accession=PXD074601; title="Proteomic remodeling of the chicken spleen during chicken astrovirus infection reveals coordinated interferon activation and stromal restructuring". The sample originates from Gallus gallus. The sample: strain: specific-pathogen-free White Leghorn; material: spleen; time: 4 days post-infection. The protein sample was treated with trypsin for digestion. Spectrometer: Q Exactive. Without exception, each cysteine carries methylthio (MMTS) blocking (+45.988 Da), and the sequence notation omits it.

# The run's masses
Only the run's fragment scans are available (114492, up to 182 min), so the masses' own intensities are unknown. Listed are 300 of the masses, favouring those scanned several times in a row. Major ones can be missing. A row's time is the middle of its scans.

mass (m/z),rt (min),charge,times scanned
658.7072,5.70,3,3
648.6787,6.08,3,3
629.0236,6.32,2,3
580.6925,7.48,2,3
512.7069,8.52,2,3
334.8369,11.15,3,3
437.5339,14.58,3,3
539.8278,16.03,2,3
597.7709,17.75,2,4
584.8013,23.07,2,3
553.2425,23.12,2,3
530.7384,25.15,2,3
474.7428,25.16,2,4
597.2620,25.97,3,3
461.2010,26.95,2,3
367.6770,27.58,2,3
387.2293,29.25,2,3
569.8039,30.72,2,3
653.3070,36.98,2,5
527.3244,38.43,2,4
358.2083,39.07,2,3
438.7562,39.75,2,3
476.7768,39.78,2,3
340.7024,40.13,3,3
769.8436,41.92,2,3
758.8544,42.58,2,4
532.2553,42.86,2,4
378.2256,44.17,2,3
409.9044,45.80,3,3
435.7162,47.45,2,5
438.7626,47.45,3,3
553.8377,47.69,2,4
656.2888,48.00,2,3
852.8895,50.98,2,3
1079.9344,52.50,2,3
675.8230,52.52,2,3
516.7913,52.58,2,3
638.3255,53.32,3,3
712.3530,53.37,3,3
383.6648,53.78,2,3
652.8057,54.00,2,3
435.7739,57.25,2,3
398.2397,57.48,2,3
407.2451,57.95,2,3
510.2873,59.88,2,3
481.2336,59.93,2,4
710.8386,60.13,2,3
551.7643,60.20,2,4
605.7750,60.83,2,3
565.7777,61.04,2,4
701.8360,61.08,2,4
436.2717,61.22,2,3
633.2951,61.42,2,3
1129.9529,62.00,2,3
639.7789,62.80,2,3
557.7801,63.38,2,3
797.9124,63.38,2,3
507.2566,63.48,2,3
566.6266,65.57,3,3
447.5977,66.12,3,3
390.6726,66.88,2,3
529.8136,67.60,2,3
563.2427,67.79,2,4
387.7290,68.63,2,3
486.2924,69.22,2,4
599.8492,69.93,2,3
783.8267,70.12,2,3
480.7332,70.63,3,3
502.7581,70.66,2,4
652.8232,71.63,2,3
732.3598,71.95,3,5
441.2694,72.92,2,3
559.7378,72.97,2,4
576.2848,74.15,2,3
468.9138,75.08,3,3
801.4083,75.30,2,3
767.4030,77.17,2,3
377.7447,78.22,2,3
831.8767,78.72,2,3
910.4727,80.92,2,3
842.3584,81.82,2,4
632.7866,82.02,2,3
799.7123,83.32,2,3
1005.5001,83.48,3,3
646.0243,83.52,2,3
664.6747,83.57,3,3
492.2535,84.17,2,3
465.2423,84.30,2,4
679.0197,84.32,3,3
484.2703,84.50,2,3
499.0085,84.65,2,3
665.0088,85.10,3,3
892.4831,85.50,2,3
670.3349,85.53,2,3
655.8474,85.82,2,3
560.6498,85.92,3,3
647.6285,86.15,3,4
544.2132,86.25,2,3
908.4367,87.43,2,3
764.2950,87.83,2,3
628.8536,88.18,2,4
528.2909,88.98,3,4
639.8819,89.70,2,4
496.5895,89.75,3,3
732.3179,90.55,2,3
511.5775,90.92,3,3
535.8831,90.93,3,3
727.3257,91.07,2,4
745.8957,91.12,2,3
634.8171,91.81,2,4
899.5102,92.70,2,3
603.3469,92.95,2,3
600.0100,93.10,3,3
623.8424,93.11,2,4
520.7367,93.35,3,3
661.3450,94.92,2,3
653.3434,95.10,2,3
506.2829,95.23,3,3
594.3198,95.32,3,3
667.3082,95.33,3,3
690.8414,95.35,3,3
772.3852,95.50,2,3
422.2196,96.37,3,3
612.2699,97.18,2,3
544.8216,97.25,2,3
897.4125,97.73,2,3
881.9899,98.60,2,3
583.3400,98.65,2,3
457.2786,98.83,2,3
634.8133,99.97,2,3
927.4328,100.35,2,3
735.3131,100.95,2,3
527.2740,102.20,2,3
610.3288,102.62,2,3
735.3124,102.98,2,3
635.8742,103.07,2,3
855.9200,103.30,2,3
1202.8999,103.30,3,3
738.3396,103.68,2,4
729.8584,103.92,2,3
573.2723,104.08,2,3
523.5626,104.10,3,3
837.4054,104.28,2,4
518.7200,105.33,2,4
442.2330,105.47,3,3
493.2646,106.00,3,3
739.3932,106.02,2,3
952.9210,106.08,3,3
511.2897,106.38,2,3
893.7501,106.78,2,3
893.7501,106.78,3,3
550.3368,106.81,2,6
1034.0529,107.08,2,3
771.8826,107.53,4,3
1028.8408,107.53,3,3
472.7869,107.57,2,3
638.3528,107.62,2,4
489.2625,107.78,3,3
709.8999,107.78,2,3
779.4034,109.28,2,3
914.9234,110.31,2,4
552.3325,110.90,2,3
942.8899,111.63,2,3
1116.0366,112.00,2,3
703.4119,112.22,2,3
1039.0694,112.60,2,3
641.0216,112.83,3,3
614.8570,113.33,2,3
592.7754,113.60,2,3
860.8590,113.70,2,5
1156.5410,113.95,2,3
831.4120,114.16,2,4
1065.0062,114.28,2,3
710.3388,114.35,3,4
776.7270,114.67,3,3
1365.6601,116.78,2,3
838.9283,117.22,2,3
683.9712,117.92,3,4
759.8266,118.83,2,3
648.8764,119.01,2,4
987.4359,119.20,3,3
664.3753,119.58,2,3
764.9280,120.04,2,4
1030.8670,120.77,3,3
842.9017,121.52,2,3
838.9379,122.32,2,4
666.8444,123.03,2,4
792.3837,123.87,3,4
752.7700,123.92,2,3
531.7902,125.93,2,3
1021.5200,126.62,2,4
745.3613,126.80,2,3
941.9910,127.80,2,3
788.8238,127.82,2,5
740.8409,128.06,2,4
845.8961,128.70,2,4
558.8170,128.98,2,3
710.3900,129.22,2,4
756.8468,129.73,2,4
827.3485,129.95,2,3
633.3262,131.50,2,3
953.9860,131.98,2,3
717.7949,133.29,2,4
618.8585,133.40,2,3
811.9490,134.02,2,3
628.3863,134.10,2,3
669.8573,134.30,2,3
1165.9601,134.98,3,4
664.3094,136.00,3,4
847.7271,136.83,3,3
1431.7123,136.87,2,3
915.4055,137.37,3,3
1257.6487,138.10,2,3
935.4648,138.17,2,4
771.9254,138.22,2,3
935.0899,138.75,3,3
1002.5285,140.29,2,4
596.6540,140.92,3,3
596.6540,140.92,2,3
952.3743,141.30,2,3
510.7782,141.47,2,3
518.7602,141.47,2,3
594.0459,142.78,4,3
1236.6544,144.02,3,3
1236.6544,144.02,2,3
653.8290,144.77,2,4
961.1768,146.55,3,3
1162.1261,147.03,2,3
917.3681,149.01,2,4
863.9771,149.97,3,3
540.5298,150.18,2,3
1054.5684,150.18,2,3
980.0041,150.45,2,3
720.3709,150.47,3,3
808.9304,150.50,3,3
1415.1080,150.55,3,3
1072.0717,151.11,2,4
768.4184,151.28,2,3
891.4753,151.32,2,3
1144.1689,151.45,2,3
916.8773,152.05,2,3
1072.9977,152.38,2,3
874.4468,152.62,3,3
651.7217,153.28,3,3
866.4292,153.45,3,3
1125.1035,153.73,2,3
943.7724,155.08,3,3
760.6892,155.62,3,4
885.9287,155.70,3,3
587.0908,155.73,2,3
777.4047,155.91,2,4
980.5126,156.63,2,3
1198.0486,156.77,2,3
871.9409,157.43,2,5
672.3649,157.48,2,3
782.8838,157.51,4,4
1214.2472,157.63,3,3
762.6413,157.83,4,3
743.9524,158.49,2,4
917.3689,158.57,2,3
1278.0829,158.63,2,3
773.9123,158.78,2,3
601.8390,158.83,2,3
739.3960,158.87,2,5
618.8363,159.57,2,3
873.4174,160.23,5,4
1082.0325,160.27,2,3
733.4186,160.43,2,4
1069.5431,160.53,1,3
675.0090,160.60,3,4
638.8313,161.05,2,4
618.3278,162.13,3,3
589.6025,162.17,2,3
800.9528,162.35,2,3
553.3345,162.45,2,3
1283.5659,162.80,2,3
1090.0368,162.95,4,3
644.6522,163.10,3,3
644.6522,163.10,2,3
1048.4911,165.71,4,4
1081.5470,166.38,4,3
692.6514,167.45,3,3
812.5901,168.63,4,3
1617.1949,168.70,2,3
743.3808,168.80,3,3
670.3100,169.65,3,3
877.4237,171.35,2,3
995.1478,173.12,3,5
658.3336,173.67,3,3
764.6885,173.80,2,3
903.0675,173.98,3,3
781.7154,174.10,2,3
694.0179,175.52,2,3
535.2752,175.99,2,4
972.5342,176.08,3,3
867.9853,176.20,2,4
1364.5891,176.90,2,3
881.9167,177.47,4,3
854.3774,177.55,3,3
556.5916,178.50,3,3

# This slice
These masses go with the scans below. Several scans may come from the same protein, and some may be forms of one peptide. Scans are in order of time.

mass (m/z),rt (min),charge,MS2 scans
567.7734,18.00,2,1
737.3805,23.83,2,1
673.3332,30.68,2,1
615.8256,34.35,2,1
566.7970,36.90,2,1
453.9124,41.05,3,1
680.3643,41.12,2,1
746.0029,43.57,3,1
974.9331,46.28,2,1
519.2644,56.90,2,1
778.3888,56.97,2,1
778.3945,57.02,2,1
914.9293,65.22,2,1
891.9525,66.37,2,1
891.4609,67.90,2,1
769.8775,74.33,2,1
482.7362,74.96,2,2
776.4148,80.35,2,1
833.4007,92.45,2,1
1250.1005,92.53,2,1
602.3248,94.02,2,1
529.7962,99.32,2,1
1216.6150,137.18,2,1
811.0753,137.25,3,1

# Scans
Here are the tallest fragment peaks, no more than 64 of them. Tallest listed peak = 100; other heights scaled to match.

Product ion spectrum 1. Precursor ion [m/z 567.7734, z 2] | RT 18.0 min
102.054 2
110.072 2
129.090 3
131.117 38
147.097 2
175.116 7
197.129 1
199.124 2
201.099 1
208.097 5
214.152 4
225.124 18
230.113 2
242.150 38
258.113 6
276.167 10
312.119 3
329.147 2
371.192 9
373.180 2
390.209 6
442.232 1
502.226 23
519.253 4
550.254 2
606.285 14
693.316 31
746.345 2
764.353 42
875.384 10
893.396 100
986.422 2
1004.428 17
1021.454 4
Proposed sequence: LQEASSENTR [0.99]
Source protein: Ribosome binding protein 1 (RRBP1, A0A8V0Z8S8)
Explained peaks: y1 = 175.116; y2 = 276.167; y3 = 390.209; y4 = 519.253; y5 = 606.285; y6 = 693.316; y7 = 764.353; y8 = 893.396; y9 = 1021.454; b2 = 242.150; b3 = 371.192; b4 = 442.232; y3-NH3 = 373.180; y4-NH3 = 502.226; y7-H2O = 746.345; y8-H2O = 875.384; y9-NH3 = 1004.428; b2-NH3 = 225.124; a2 = 214.152; int QEA = 329.147; imm. E = 102.054

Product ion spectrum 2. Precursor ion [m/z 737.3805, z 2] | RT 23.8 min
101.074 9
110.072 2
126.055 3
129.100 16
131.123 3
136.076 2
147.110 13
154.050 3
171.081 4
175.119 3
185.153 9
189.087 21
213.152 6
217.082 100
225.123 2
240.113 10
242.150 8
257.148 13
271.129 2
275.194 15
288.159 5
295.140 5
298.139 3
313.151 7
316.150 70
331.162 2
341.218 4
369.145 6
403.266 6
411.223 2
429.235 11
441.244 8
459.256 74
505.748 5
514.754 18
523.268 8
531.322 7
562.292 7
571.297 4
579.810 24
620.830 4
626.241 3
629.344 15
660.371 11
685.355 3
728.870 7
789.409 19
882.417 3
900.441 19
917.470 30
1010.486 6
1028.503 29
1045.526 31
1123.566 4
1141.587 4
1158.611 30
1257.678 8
Proposed sequence: SEVLQQEEQQKK [0.99]
Source protein: Ribosome binding protein 1 (RRBP1, A0A8V0Z8S8)
Explained peaks: y1 = 147.110; y3 = 403.266; y4 = 531.322; y5 = 660.371; y6 = 789.409; y7 = 917.470; y8 = 1045.526; y8++ = 523.268; y9 = 1158.611; y9++ = 579.810; y10 = 1257.678; y10++ = 629.344; b2 = 217.082; b3 = 316.150; b4 = 429.235; b6 = 685.355; y7-NH3 = 900.441; y8-NH3 = 1028.503; y8-NH3++ = 514.754; y9-NH3 = 1141.587; y9-NH3++ = 571.297; y10-NH3++ = 620.830; b3-H2O = 298.139; b4-H2O = 411.223; a2 = 189.087; a3 = 288.159; precursor-NH3++ = 728.870; int LQ = 242.150; int VLQ = 341.218

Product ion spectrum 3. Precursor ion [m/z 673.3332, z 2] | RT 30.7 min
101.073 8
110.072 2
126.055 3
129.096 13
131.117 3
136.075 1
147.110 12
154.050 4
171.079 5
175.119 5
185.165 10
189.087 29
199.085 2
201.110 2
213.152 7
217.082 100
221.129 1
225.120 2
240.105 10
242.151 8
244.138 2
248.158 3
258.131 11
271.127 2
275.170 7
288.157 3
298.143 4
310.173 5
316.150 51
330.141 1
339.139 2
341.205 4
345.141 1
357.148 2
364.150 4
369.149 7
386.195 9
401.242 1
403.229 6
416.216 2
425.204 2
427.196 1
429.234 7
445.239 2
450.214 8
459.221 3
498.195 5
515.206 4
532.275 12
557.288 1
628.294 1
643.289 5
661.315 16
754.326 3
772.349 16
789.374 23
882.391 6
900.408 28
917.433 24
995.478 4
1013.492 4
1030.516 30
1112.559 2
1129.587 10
Against scan 2, the neutral mass is about 128.09 Da lighter. The peaks in common include that scan's b2, b3, b4 and y1. Moved by the same mass: that scan's y3 to 275.170 (y2 here), y4 to 403.229 (y3 here), y5 to 532.275 (y4 here), y6 to 661.315 (y5 here), y7 to 789.374 (y6 here).
Proposed sequence: SEVLQQEEQQK [0.99]
Source protein: Ribosome binding protein 1 (RRBP1, A0A8V0Z8S8)
Explained peaks: y1 = 147.110; y2 = 275.170; y3 = 403.229; y4 = 532.275; y5 = 661.315; y6 = 789.374; y7 = 917.433; y7++ = 459.221; y8 = 1030.516; y9 = 1129.587; b2 = 217.082; b3 = 316.150; b4 = 429.234; b5 = 557.288; y6-NH3 = 772.349; y7-NH3 = 900.408; y7-H2O++ = 450.214; y8-NH3 = 1013.492; y9-NH3 = 1112.559; b3-H2O = 298.143; a2 = 189.087; a3 = 288.157; a4 = 401.242; int LQ = 242.151; int QQEE = 515.206

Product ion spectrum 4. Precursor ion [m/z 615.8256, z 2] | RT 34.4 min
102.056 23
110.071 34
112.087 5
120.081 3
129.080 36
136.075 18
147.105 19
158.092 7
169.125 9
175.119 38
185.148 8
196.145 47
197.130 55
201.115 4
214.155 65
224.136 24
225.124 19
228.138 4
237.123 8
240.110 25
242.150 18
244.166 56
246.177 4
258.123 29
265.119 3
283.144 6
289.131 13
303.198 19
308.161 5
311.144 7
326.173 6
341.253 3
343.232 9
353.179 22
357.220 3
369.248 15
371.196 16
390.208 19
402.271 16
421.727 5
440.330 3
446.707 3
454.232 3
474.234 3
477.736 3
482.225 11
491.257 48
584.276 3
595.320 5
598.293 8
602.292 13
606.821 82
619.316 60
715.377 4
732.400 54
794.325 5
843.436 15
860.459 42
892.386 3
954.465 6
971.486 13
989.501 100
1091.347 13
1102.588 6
Proposed sequence: QIEQLQTSQR [0.99]
Source protein: Ribosome binding protein 1 (RRBP1, A0A8V0Z8S8)
Explained peaks: y1 = 175.119; y3 = 390.208; y4 = 491.257; y5 = 619.316; y6 = 732.400; y7 = 860.459; y8 = 989.501; y9 = 1102.588; b2 = 242.150; b3 = 371.196; y1-NH3 = 158.092; y4-NH3 = 474.234; y5-NH3 = 602.292; y6-NH3 = 715.377; y7-NH3 = 843.436; y7-H2O++ = 421.727; y8-H2O = 971.486; b2-H2O = 224.136; b2-NH3 = 225.124; b3-H2O = 353.179; b4-NH3 = 482.225; a2 = 214.155; precursor-H2O++ = 606.821; imm. E = 102.056; imm. R-NH3 = 112.087

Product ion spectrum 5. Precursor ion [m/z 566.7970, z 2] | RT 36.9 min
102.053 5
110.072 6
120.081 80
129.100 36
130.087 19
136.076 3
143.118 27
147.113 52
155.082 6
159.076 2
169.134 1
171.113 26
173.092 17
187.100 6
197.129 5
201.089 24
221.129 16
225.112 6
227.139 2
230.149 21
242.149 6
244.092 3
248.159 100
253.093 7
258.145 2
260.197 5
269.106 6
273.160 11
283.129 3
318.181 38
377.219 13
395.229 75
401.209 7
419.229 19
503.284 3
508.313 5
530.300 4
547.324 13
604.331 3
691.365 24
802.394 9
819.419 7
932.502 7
Proposed sequence: AELQSTDQLK [0.99]
Source protein: Ribosome binding protein 1 (RRBP1, A0A8V0Z8S8)
Explained peaks: y1 = 147.113; y2 = 260.197; y4 = 503.284; y5 = 604.331; y6 = 691.365; y7 = 819.419; y8 = 932.502; b2 = 201.089; y1-NH3 = 130.087; y7-NH3 = 802.394; y7-H2O++ = 401.209; a2 = 173.092

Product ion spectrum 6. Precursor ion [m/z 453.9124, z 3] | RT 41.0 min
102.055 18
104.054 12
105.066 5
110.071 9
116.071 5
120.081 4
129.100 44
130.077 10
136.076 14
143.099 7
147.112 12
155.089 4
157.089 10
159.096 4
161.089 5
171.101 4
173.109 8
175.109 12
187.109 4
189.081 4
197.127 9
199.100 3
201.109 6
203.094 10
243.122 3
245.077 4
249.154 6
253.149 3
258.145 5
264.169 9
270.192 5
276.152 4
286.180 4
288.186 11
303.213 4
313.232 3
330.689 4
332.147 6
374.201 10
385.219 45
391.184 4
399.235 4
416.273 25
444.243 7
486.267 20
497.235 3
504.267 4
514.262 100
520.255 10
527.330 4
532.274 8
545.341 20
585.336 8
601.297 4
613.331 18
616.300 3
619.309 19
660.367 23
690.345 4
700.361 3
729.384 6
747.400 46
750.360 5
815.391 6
Proposed sequence: RLDEVSDELRK [0.99]
Source protein: Ribosome binding protein 1 (RRBP1, A0A8V0Z8S8)
Explained peaks: y1 = 147.112; y2 = 303.213; y4 = 545.341; y5 = 660.367; y5++ = 330.689; y6 = 747.400; y6++ = 374.201; b2 = 270.192; b3 = 385.219; b4 = 514.262; b5 = 613.331; b6 = 700.361; b7 = 815.391; y4-H2O = 527.330; y4-H2O++ = 264.169; y6-H2O = 729.384; b4-NH3 = 497.235; b9-H2O++ = 520.255; a4 = 486.267; a5 = 585.336; int VS = 187.109; int DE = 245.077; int ELR = 399.235; imm. E = 102.055

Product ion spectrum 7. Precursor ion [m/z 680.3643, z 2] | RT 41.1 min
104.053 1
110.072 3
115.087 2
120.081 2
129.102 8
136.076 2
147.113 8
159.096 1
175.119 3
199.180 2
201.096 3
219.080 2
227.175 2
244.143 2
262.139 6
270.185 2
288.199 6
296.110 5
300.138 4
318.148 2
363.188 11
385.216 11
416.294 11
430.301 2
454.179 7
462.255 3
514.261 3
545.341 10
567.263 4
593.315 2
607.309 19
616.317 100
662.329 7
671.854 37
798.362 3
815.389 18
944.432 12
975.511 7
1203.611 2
Same neutral mass as scan 6, at another charge and at about the same time. Recurring here: that scan's b3, b4, b7, y1 and y4.
Proposed sequence: RLDEVSDELRK [0.99]
Source protein: Ribosome binding protein 1 (RRBP1, A0A8V0Z8S8)
Explained peaks: y1 = 147.113; y3 = 416.294; y4 = 545.341; y8 = 975.511; y10 = 1203.611; b3 = 385.216; b4 = 514.261; b7 = 815.389; b8 = 944.432; b10++ = 607.309; y1-H2O = 129.102; y10-H2O++ = 593.315; b7-NH3 = 798.362; precursor-NH3++ = 671.854

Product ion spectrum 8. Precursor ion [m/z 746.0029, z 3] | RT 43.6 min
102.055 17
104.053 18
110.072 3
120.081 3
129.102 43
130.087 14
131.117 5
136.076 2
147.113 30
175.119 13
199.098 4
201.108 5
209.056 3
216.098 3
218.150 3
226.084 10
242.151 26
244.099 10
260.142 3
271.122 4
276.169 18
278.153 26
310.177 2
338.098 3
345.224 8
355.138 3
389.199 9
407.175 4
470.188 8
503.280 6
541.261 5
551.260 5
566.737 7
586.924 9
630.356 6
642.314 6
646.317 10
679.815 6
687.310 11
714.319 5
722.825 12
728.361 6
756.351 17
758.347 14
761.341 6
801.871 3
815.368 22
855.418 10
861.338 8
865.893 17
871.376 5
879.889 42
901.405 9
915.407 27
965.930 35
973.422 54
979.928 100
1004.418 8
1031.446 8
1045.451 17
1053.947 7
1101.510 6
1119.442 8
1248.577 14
Proposed sequence: MREAEEDRDLQAANEAEMK [0.99]
Source protein: Ribosome binding protein 1 (RRBP1, A0A8V0Z8S8)
Explained peaks: y1 = 147.113; y2 = 278.153; b7 = 861.338; b9++ = 566.737; b11++ = 687.310; b12++ = 722.825; b13++ = 758.347; b14++ = 815.368; b15++ = 879.889; b16++ = 915.407; b17++ = 979.928; b18++ = 1045.451; y1-H2O = 129.102; y1-NH3 = 130.087; y2-H2O = 260.142; y12-NH3++ = 679.815; y15-H2O++ = 865.893; y16-H2O++ = 901.405; y17-H2O++ = 965.930; b2-NH3 = 271.122; b12-NH3++ = 714.319; b15-NH3++ = 871.376; a3 = 389.199; imm. E = 102.055; imm. M = 104.053
Apparently also in the isolation window: IQFKPDDGTTPDR, charge 2, m/z 745.37; its peaks: y1 = 175.119; b2 = 242.151; y6 = 646.317; y7 = 761.341; y9 = 973.422; y10 = 1101.510

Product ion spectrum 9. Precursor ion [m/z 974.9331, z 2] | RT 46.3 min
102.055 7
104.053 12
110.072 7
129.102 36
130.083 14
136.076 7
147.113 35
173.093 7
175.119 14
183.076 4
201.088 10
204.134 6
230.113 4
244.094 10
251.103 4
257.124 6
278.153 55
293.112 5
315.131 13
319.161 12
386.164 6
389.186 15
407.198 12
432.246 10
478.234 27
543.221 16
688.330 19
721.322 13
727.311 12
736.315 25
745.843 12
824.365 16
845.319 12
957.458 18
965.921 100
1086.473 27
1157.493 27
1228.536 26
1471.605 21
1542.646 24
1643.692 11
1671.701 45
Against scan 8, the neutral mass is about 287.14 Da lighter. Shared peaks include that scan's y1 and y2. Shifted by that mass, divided by the ion's charge: scan 8's b15++ to 736.315 (b13++ here).
Proposed sequence: EAEEDRDLQAANEAEMK [0.99]
Source protein: Ribosome binding protein 1 (RRBP1, A0A8V0Z8S8)
Explained peaks: y1 = 147.113; y2 = 278.153; y3 = 407.198; y4 = 478.234; y6 = 721.322; y12++ = 688.330; y13++ = 745.843; b2 = 201.088; b7 = 845.319; b9 = 1086.473; b10 = 1157.493; b11 = 1228.536; b13 = 1471.605; b13++ = 736.315; b14 = 1542.646; b15 = 1671.701; y1-H2O = 129.102; y3-H2O = 389.186; b2-H2O = 183.076; b13-H2O++ = 727.311; a1 = 102.055; a2 = 173.093; precursor-H2O++ = 965.921; int NE = 244.094; int AAN = 257.124; int ANE = 315.131; int AANE = 386.164; imm. M = 104.053

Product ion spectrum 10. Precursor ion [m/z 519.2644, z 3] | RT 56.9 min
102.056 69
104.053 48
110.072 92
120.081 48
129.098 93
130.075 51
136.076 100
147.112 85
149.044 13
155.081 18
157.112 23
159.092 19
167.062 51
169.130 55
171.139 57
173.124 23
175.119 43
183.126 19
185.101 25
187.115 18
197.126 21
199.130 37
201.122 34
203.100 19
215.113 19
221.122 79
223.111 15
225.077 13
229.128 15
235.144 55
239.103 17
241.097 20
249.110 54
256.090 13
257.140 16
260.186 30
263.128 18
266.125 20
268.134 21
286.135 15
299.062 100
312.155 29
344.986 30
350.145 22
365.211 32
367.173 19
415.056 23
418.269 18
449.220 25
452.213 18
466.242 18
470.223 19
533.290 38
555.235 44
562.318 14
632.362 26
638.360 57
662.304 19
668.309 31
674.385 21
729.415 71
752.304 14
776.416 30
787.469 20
Proposed sequence: QHTVMTEPVDSALK [0.99]
Source protein: Ribosome binding protein 1 (RRBP1, A0A8V0Z8S8)
Explained peaks: y1 = 147.112; y4 = 418.269; y5 = 533.290; y6 = 632.362; y7 = 729.415; y7++ = 365.211; b2 = 266.125; b3 = 367.173; b4 = 466.242; y4-NH3++ = 201.122; b3-NH3 = 350.145; int PVD = 312.155; int PVDSA = 470.223; imm. E = 102.056; imm. M = 104.053; imm. H = 110.072

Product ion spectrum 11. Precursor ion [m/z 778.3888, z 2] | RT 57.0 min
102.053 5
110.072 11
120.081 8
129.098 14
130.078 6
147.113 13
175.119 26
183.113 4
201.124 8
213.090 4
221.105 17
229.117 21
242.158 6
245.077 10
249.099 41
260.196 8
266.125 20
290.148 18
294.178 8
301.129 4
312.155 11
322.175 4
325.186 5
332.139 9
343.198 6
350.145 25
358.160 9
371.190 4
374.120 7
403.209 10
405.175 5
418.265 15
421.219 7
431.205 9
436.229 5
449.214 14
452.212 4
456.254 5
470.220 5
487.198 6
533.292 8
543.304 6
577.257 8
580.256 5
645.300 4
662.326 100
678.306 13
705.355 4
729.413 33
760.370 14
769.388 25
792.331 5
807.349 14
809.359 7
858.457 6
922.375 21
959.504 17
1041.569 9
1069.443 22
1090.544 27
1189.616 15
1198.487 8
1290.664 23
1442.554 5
Same neutral mass as scan 10, in a different charge state and at about the same time. The peaks in common include that scan's b2, y1, y4, y5 and y7.
Proposed sequence: QHTVMTEPVDSALK [0.90]
Source protein: Ribosome binding protein 1 (RRBP1, A0A8V0Z8S8)
Explained peaks: y1 = 147.113; y2 = 260.196; y4 = 418.265; y5 = 533.292; y7 = 729.413; y8 = 858.457; y9 = 959.504; y10 = 1090.544; y11 = 1189.616; y12 = 1290.664; b2 = 266.125; y8-NH3++ = 421.219; y13-H2O++ = 705.355; b2-NH3 = 249.099; b3-NH3 = 350.145; b4-NH3 = 449.214; b5-NH3 = 580.256; b7-H2O = 809.359; precursor-H2O++ = 769.388; int PVD = 312.155; imm. H = 110.072
Apparently also in the isolation window: LDEEFDETTADDR, charge 2, m/z 778.32; its peaks: y1 = 175.119; b2 = 229.117; y2 = 290.148; b3 = 358.160; y3 = 405.175; y5 = 577.257; y6 = 678.306; y7 = 807.349; y8 = 922.375; y9 = 1069.443; y10 = 1198.487; y12 = 1442.554

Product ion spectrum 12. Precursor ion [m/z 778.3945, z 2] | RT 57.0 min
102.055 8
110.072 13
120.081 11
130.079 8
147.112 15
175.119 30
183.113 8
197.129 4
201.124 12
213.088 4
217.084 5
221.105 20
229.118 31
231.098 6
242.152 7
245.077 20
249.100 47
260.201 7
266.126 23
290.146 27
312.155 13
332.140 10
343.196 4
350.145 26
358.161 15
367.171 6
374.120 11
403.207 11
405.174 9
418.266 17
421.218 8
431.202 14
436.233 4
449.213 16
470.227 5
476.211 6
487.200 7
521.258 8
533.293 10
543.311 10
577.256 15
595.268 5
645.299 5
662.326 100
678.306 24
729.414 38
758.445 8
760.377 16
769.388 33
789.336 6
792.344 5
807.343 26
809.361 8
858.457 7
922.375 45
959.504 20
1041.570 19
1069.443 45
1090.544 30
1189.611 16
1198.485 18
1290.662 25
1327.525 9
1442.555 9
Same neutral mass as scan 10, in a different charge state and at about the same time. The peaks in common include that scan's b2, b3, y1, y4, y5 and y7.
Proposed sequence: QHTVMTEPVDSALK [0.99]
Source protein: Ribosome binding protein 1 (RRBP1, A0A8V0Z8S8)
Explained peaks: y1 = 147.112; y4 = 418.266; y5 = 533.293; y7 = 729.414; y8 = 858.457; y9 = 959.504; y10 = 1090.544; y11 = 1189.611; y12 = 1290.662; b2 = 266.126; b3 = 367.171; y8-NH3++ = 421.218; b2-NH3 = 249.100; b3-NH3 = 350.145; b4-NH3 = 449.213; b7-H2O = 809.361; precursor-H2O++ = 769.388; int PVD = 312.155; int PVDSA = 470.227; imm. E = 102.055; imm. H = 110.072
Apparently also in the isolation window: LDEEFDETTADDR, charge 2, m/z 778.32; its peaks: y1 = 175.119; b2 = 229.118; y2 = 290.146; b3 = 358.161; y3 = 405.174; y4 = 476.211; b4 = 487.200; y5 = 577.256; y6 = 678.306; y7 = 807.343; y8 = 922.375; y9 = 1069.443; y10 = 1198.485; y11 = 1327.525; y12 = 1442.555

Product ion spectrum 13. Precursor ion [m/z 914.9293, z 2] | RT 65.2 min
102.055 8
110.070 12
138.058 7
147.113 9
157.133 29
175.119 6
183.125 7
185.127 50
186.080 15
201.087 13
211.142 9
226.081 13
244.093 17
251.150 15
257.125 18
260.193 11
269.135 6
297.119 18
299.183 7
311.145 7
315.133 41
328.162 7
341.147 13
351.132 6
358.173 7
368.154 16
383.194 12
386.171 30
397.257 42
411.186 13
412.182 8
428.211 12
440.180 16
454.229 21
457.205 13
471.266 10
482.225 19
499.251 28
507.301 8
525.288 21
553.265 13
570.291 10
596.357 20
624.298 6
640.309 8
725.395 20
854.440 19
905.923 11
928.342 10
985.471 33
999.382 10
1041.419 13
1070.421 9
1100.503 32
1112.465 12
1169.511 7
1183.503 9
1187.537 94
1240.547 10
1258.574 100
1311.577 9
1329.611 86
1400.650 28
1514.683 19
Proposed sequence: LAENAAASDMEEAQHLK selected as M+1 [0.99]
Source protein: Ribosome binding protein 1 (RRBP1, A0A8V0Z8S8)
Explained peaks: y1 = 147.113; y2 = 260.193; y3 = 397.257; y5 = 596.357; y6 = 725.395; y7 = 854.440; y8 = 985.471; y9 = 1100.503; y10 = 1187.537; y11 = 1258.574; y12 = 1329.611; y13 = 1400.650; y14 = 1514.683; b2 = 185.127; b4 = 428.211; b5 = 499.251; b6 = 570.291; y4-H2O = 507.301; y10-H2O = 1169.511; y11-H2O = 1240.547; y12-H2O = 1311.577; b4-NH3 = 411.186; b5-NH3 = 482.225; b6-NH3 = 553.265; b7-NH3 = 624.298; a2 = 157.133; precursor-NH3++ = 905.923; int AE = 201.087; int EN-H2O = 226.081; int EN = 244.093; int HL = 251.150; int NAA = 257.125; int NAAA = 328.162; imm. E = 102.055; imm. H = 110.070

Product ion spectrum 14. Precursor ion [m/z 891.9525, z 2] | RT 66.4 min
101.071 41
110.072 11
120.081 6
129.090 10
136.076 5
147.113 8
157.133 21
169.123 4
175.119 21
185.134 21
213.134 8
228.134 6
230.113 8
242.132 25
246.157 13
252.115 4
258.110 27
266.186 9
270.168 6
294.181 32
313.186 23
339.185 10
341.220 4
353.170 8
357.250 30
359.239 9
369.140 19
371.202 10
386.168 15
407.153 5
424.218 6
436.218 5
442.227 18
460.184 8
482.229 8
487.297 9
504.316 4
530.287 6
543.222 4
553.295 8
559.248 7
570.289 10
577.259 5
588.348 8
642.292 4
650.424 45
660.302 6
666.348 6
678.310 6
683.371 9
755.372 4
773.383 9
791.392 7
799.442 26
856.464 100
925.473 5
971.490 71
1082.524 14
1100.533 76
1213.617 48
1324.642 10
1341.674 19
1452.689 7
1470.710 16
Proposed sequence: ALQEQLEN(+0.98)GPNTQLAR [0.99]
Source protein: Ribosome binding protein 1 (RRBP1, A0A8V0Z8S8)
Explained peaks: y1 = 175.119; y2 = 246.157; y3 = 359.239; y4 = 487.297; y5 = 588.348; y7 = 799.442; y8 = 856.464; y9 = 971.490; y10 = 1100.533; y11 = 1213.617; y12 = 1341.674; y13 = 1470.710; b3 = 313.186; b4 = 442.227; b5 = 570.289; b6 = 683.371; y10-H2O = 1082.524; y12-NH3 = 1324.642; b4-H2O = 424.218; b6-NH3 = 666.348; a2 = 157.133; int TQ = 230.113; int QE = 258.110; int QEQ = 386.168; imm. Q = 101.071

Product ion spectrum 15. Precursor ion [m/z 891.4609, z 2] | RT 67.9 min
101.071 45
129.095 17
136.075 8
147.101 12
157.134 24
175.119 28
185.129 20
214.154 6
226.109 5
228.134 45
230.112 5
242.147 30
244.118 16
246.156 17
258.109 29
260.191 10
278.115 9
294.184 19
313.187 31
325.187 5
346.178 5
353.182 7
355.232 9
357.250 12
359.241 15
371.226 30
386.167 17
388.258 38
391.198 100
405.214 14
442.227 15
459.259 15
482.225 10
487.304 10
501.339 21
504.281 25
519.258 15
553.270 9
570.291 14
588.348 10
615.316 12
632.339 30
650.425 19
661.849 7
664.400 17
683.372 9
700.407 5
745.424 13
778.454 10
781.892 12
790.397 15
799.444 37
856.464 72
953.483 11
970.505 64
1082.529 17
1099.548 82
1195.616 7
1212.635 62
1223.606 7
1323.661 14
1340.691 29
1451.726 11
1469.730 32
Relative to scan 14, the neutral mass is about 0.98 Da lighter. Recurring here: that scan's b6, y1, y2, y3, y4, y5, y7 and y8. Moved by the same mass: scan 14's y9 to 970.505, y10 to 1099.548, y11 to 1212.635, y12 to 1340.691, y13 to 1469.730.
Proposed sequence: ALQEQLENGPNTQLAR [0.99]
Source protein: Ribosome binding protein 1 (RRBP1, A0A8V0Z8S8)
Explained peaks: y1 = 175.119; y2 = 246.156; y3 = 359.241; y4 = 487.304; y5 = 588.348; y7 = 799.444; y8 = 856.464; y9 = 970.505; y10 = 1099.548; y11 = 1212.635; y12 = 1340.691; y13 = 1469.730; b2 = 185.129; b3 = 313.187; b4 = 442.227; b5 = 570.291; b6 = 683.372; y9-NH3 = 953.483; y10-NH3 = 1082.529; y11-NH3 = 1195.616; y12-NH3 = 1323.661; y12-H2O++ = 661.849; y13-H2O = 1451.726; y14-H2O++ = 790.397; a2 = 157.134; int TQ = 230.112; int QE = 258.109; int QEQ = 386.167; imm. Q = 101.071

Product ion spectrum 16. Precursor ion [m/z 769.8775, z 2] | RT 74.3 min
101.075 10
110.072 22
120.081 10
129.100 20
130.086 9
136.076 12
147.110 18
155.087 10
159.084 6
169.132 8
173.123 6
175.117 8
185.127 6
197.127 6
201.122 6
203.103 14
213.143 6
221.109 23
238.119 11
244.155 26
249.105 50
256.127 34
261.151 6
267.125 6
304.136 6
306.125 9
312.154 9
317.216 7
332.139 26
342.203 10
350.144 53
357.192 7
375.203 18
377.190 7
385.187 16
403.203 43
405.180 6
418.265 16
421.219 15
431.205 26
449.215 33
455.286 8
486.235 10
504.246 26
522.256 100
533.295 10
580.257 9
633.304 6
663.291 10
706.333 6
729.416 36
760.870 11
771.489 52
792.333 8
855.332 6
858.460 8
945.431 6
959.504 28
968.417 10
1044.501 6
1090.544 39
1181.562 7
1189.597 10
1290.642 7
Against scan 11, this peptide measures about 17.02 Da lighter. Recurring here: that scan's y4, y5, y7, y8, y9, y10, y11 and y12.
Proposed sequence: (-17.03)-QHTVMTEPVDSALK [0.99]
Source protein: Ribosome binding protein 1 (RRBP1, A0A8V0Z8S8)
Explained peaks: y1 = 147.110; y4 = 418.265; y5 = 533.295; y7 = 729.416; y8 = 858.460; y9 = 959.504; y10 = 1090.544; y11 = 1189.597; y12 = 1290.642; b3 = 350.144; b4 = 449.215; b5 = 580.257; y1-NH3 = 130.086; y8-NH3++ = 421.219; b3-H2O = 332.139; b4-H2O = 431.205; b6-H2O = 663.291; b7-H2O = 792.333; precursor-H2O++ = 760.870; int PVD = 312.154; imm. H = 110.072

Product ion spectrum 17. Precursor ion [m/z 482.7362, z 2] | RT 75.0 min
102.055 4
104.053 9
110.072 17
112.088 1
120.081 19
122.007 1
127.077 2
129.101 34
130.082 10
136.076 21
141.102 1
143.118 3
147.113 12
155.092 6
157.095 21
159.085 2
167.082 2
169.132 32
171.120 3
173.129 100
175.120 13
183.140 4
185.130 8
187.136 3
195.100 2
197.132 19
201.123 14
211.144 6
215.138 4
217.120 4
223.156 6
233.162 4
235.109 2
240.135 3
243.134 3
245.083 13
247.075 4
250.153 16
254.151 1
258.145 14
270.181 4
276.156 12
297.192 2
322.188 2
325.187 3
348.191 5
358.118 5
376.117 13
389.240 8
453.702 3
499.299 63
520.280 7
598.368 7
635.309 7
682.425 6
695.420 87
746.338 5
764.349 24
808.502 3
Proposed sequence: SLEDMIEK [0.98]
Source protein: Ribosome binding protein 1 (RRBP1, A0A8V0Z8S8)
Explained peaks: y1 = 147.113; y2 = 276.156; y3 = 389.240; y4 = 520.280; y5 = 635.309; y6 = 764.349; b2 = 201.123; y1-H2O = 129.101; y2-H2O = 258.145; y6-H2O = 746.338; a2 = 173.129; int EDM = 376.117; imm. E = 102.055; imm. M = 104.053

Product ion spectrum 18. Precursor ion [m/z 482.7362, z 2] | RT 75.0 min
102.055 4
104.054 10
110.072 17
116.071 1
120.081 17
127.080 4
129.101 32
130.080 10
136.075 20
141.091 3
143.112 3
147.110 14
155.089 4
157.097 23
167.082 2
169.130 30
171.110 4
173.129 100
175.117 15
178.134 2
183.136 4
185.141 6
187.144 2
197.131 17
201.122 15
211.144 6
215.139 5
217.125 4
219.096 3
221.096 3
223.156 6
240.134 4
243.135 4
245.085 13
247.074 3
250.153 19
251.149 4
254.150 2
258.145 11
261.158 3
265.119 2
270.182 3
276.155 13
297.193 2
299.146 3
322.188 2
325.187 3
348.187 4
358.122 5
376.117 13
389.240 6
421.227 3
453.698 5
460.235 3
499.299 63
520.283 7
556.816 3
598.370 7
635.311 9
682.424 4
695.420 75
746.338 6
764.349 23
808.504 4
Same precursor as scan 17 and at about the same time. Recurring here: scan 17's b2, y1, y2, y3, y4, y5 and y6.
Proposed sequence: SLEDMIEK [0.98]
Source protein: Ribosome binding protein 1 (RRBP1, A0A8V0Z8S8)
Explained peaks: y1 = 147.110; y2 = 276.155; y3 = 389.240; y4 = 520.283; y5 = 635.311; y6 = 764.349; b2 = 201.122; y1-H2O = 129.101; y2-H2O = 258.145; y6-H2O = 746.338; a2 = 173.129; int EDM = 376.117; imm. E = 102.055; imm. M = 104.054

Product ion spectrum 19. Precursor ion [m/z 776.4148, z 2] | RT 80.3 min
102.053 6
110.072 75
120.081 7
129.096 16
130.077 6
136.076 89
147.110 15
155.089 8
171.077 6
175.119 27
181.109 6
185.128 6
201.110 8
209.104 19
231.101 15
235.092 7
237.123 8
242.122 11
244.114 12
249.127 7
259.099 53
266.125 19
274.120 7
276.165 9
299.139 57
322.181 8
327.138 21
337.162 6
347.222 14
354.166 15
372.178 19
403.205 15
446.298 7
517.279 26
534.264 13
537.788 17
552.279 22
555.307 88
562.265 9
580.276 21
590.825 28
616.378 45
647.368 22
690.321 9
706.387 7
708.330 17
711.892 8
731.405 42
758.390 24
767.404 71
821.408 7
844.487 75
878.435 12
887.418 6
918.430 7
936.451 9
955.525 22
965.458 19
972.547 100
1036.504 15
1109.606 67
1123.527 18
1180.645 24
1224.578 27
Proposed sequence: EELAHQLDVLQTR [0.90]
Source protein: Ribosome binding protein 1 (RRBP1, A0A8V0Z8S8)
Explained peaks: y1 = 175.119; y2 = 276.165; y5 = 616.378; y6 = 731.405; y7 = 844.487; y8 = 972.547; y9 = 1109.606; y9++ = 555.307; y10 = 1180.645; y10++ = 590.825; y11++ = 647.368; y12++ = 711.892; b3 = 372.178; b5 = 580.276; b6 = 708.330; b7 = 821.408; b8 = 936.451; y8-NH3 = 955.525; b3-H2O = 354.166; b5-H2O = 562.265; b6-H2O = 690.321; b8-H2O = 918.430; a1 = 102.053; a2 = 231.101; a5 = 552.279; precursor-H2O++ = 767.404; int AH-CO = 181.109; int LA = 185.128; int AH = 209.104; int HQ = 266.125; int AHQ = 337.162; imm. H = 110.072
Apparently also in the isolation window: YYTSASGDEMVSLK, charge 2, m/z 775.86; its peaks: y4 = 446.298; y8 = 878.435; y9 = 965.458; y10 = 1036.504; y11 = 1123.527; y12 = 1224.578

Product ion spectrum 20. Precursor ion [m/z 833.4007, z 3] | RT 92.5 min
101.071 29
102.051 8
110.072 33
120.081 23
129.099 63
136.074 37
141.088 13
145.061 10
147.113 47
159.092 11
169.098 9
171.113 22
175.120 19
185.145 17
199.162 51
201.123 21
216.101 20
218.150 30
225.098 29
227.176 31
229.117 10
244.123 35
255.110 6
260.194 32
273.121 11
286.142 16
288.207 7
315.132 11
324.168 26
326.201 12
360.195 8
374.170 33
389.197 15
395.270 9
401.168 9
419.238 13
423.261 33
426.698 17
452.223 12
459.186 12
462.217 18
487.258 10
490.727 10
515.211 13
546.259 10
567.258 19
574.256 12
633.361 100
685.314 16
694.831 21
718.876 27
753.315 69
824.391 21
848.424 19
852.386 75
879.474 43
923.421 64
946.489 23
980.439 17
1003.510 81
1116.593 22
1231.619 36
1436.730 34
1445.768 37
Proposed sequence: SHVQDGEVAGSQADLGDPTPFELK selected as M+1 [0.99]
Source protein: Ribosome binding protein 1 (RRBP1, A0A8V0Z8S8)
Explained peaks: y1 = 147.113; y2 = 260.194; y5 = 633.361; y8 = 946.489; y9 = 1003.510; y10 = 1116.593; y11 = 1231.619; b2 = 225.098; b3 = 324.168; b4 = 452.223; b5 = 567.258; b7 = 753.315; b8 = 852.386; b8++ = 426.698; b9 = 923.421; b9++ = 462.217; b10 = 980.439; b10++ = 490.727; a8 = 824.391; int GS = 145.061; int VA = 171.113; int EV-CO = 201.123; int EV = 229.117; int GSQ-H2O = 255.110; int GSQ = 273.121; int GEV = 286.142; int QAD = 315.132; int PFE = 374.170; int DGEV = 401.168; int PFEL = 487.258; imm. Q = 101.071; imm. H = 110.072; imm. F = 120.081

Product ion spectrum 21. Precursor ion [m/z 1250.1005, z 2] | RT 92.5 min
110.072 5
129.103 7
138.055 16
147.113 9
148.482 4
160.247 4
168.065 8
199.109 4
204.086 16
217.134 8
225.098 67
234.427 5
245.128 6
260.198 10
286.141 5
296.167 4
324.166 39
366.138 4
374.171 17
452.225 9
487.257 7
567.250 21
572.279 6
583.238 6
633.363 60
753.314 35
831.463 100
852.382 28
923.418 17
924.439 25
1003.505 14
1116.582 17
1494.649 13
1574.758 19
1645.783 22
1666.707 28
Proposed sequence: SHVQDGEVAGSQADLGDPTPFELK selected as M+2 [0.99]
Source protein: Ribosome binding protein 1 (RRBP1, A0A8V0Z8S8)
Explained peaks: y1 = 147.113; y2 = 260.198; y5 = 633.363; y7 = 831.463; y9 = 1003.505; y10 = 1116.582; y15 = 1574.758; y16 = 1645.783; b2 = 225.098; b3 = 324.166; b4 = 452.225; b5 = 567.250; b7 = 753.314; b8 = 852.382; b9 = 923.418; b17 = 1666.707; y1-H2O = 129.103; a3 = 296.167; int PF-CO = 217.134; int PF = 245.128; int GEV = 286.141; int PFE = 374.171; int PFEL = 487.257; imm. H = 110.072

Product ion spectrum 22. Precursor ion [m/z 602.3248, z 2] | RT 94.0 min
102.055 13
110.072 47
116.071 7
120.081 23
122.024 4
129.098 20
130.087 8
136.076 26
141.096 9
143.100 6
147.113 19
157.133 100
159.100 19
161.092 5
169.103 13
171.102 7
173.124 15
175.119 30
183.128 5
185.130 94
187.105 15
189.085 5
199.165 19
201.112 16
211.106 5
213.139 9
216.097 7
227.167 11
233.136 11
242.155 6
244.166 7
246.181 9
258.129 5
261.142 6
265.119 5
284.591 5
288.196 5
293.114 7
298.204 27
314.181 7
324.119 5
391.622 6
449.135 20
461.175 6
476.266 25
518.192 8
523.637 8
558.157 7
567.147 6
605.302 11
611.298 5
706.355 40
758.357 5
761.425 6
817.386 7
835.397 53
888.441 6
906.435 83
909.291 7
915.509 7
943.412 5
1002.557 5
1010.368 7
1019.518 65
Proposed sequence: AILAETEGMLR [0.99]
Source protein: Ribosome binding protein 1 (RRBP1, A0A8V0Z8S8)
Explained peaks: y1 = 175.119; y4 = 476.266; y5 = 605.302; y6 = 706.355; y7 = 835.397; y8 = 906.435; y9 = 1019.518; b2 = 185.130; y7-H2O = 817.386; a2 = 157.133; imm. E = 102.055

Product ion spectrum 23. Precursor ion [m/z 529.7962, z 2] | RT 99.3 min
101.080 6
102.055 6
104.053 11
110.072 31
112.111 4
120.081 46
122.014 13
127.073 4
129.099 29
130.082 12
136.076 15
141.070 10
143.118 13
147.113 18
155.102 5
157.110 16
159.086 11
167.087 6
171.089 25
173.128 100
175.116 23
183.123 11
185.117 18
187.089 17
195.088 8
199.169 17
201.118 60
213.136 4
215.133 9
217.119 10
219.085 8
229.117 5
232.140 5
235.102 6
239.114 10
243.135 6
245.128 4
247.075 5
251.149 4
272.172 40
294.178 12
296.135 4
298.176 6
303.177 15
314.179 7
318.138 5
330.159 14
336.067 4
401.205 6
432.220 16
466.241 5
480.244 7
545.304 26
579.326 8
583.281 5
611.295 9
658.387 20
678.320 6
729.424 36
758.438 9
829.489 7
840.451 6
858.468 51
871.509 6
Proposed sequence: SIEALLEAGR [0.99]
Source protein: Ribosome binding protein 1 (RRBP1, A0A8V0Z8S8)
Explained peaks: y2 = 232.140; y3 = 303.177; y4 = 432.220; y5 = 545.304; y6 = 658.387; y7 = 729.424; y8 = 858.468; b4 = 401.205; y8-H2O = 840.451; a2 = 173.128; imm. E = 102.055

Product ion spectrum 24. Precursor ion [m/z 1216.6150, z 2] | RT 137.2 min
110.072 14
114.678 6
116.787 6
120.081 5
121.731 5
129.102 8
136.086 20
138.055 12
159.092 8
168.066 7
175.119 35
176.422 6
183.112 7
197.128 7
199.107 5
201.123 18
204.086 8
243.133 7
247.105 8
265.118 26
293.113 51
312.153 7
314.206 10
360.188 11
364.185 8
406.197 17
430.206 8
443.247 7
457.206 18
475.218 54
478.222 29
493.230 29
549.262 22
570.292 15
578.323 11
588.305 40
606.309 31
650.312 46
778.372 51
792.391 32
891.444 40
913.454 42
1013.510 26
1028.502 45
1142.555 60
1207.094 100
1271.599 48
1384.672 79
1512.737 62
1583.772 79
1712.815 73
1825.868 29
Proposed sequence: EYISLLEAQLENHLQTASSER selected as M+1 [0.99]
Source protein: Ribosome binding protein 1 (RRBP1, A0A8V0Z8S8)
Explained peaks: y1 = 175.119; y4 = 478.222; y5 = 549.262; y6 = 650.312; y7 = 778.372; y8 = 891.444; y9 = 1028.502; y10 = 1142.555; y11 = 1271.599; y12 = 1384.672; y13 = 1512.737; y14 = 1583.772; y14++ = 792.391; y15 = 1712.815; y16++ = 913.454; y18++ = 1013.510; b2 = 293.113; b3 = 406.197; b4 = 493.230; b5 = 606.309; b4-H2O = 475.218; b5-H2O = 588.305; a2 = 265.118; precursor-H2O++ = 1207.094; int IS-H2O = 183.112; int IS = 201.123; int LE = 243.133; int ISL = 314.206; int YIS = 364.185; int SLLE = 443.247; imm. H = 110.072

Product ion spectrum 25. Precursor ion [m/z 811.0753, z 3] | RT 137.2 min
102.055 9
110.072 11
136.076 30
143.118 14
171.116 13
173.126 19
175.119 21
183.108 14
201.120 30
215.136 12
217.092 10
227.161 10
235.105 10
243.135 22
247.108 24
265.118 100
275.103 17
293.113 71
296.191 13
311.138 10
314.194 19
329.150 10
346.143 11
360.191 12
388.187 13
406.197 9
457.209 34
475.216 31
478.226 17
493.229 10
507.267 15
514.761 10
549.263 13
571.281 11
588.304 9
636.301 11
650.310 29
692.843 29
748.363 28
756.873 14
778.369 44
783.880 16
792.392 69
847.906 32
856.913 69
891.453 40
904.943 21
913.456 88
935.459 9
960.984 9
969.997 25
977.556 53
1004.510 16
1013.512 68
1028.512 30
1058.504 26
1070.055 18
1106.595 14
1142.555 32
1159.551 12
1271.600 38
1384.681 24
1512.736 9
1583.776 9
Proposed sequence: EYISLLEAQLENHLQTASSER [0.99]
Source protein: Ribosome binding protein 1 (RRBP1, A0A8V0Z8S8)
Explained peaks: y1 = 175.119; y4 = 478.226; y5 = 549.263; y6 = 650.310; y7 = 778.369; y8 = 891.453; y9 = 1028.512; y9++ = 514.761; y10 = 1142.555; y11 = 1271.600; y11++ = 636.301; y12 = 1384.681; y12++ = 692.843; y13 = 1512.736; y13++ = 756.873; y14 = 1583.776; y14++ = 792.392; y15++ = 856.913; y16++ = 913.456; y17++ = 969.997; y18++ = 1013.512; y19++ = 1070.055; b2 = 293.113; b3 = 406.197; b4 = 493.229; y13-NH3++ = 748.363; y14-NH3++ = 783.880; y15-H2O++ = 847.906; y16-NH3++ = 904.943; y17-H2O++ = 960.984; y18-H2O++ = 1004.510; b2-H2O = 275.103; b3-H2O = 388.187; b4-H2O = 475.216; b5-H2O = 588.304; a1 = 102.055; a2 = 265.118; int LE = 243.135; imm. H = 110.072; imm. Y = 136.076

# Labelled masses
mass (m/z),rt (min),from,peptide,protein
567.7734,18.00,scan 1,LQEASSENTR,RRBP1
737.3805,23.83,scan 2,SEVLQQEEQQKK,RRBP1
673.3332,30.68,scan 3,SEVLQQEEQQK,RRBP1
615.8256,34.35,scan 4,QIEQLQTSQR,RRBP1
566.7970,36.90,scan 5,AELQSTDQLK,RRBP1
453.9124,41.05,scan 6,RLDEVSDELRK,RRBP1
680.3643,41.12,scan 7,RLDEVSDELRK,RRBP1
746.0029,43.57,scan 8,MREAEEDRDLQAANEAEMK,RRBP1
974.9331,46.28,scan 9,EAEEDRDLQAANEAEMK,RRBP1
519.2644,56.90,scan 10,QHTVMTEPVDSALK,RRBP1
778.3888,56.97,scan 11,QHTVMTEPVDSALK,RRBP1
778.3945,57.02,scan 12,QHTVMTEPVDSALK,RRBP1
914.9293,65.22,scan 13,LAENAAASDMEEAQHLK selected as M+1,RRBP1
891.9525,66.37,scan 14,ALQEQLEN(+0.98)GPNTQLAR,RRBP1
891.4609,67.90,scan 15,ALQEQLENGPNTQLAR,RRBP1
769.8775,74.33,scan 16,(-17.03)-QHTVMTEPVDSALK,RRBP1
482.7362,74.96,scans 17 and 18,SLEDMIEK,RRBP1
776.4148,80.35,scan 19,EELAHQLDVLQTR,RRBP1
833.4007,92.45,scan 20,SHVQDGEVAGSQADLGDPTPFELK selected as M+1,RRBP1
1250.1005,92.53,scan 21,SHVQDGEVAGSQADLGDPTPFELK selected as M+2,RRBP1
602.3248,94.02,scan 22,AILAETEGMLR,RRBP1
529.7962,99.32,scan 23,SIEALLEAGR,RRBP1
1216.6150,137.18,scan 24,EYISLLEAQLENHLQTASSER selected as M+1,RRBP1
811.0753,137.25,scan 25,EYISLLEAQLENHLQTASSER,RRBP1

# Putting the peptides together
- Scans 1, 2, 3, 4, 5, 6, 7, 8, 9, 10, 11, 12, 13, 14, 15, 16, 17, 18, 19, 20, 21, 22, 23, 24 and 25: 17 peptides of Ribosome binding protein 1 (RRBP1, A0A8V0Z8S8). These scans cover residues 372-387, 432-443, 455-464, 473-483, 533-542, 549-577, 644-656, 692-705, 725-735, 768-775, 778-808, 855-878 and 921-937 of its 997 residues.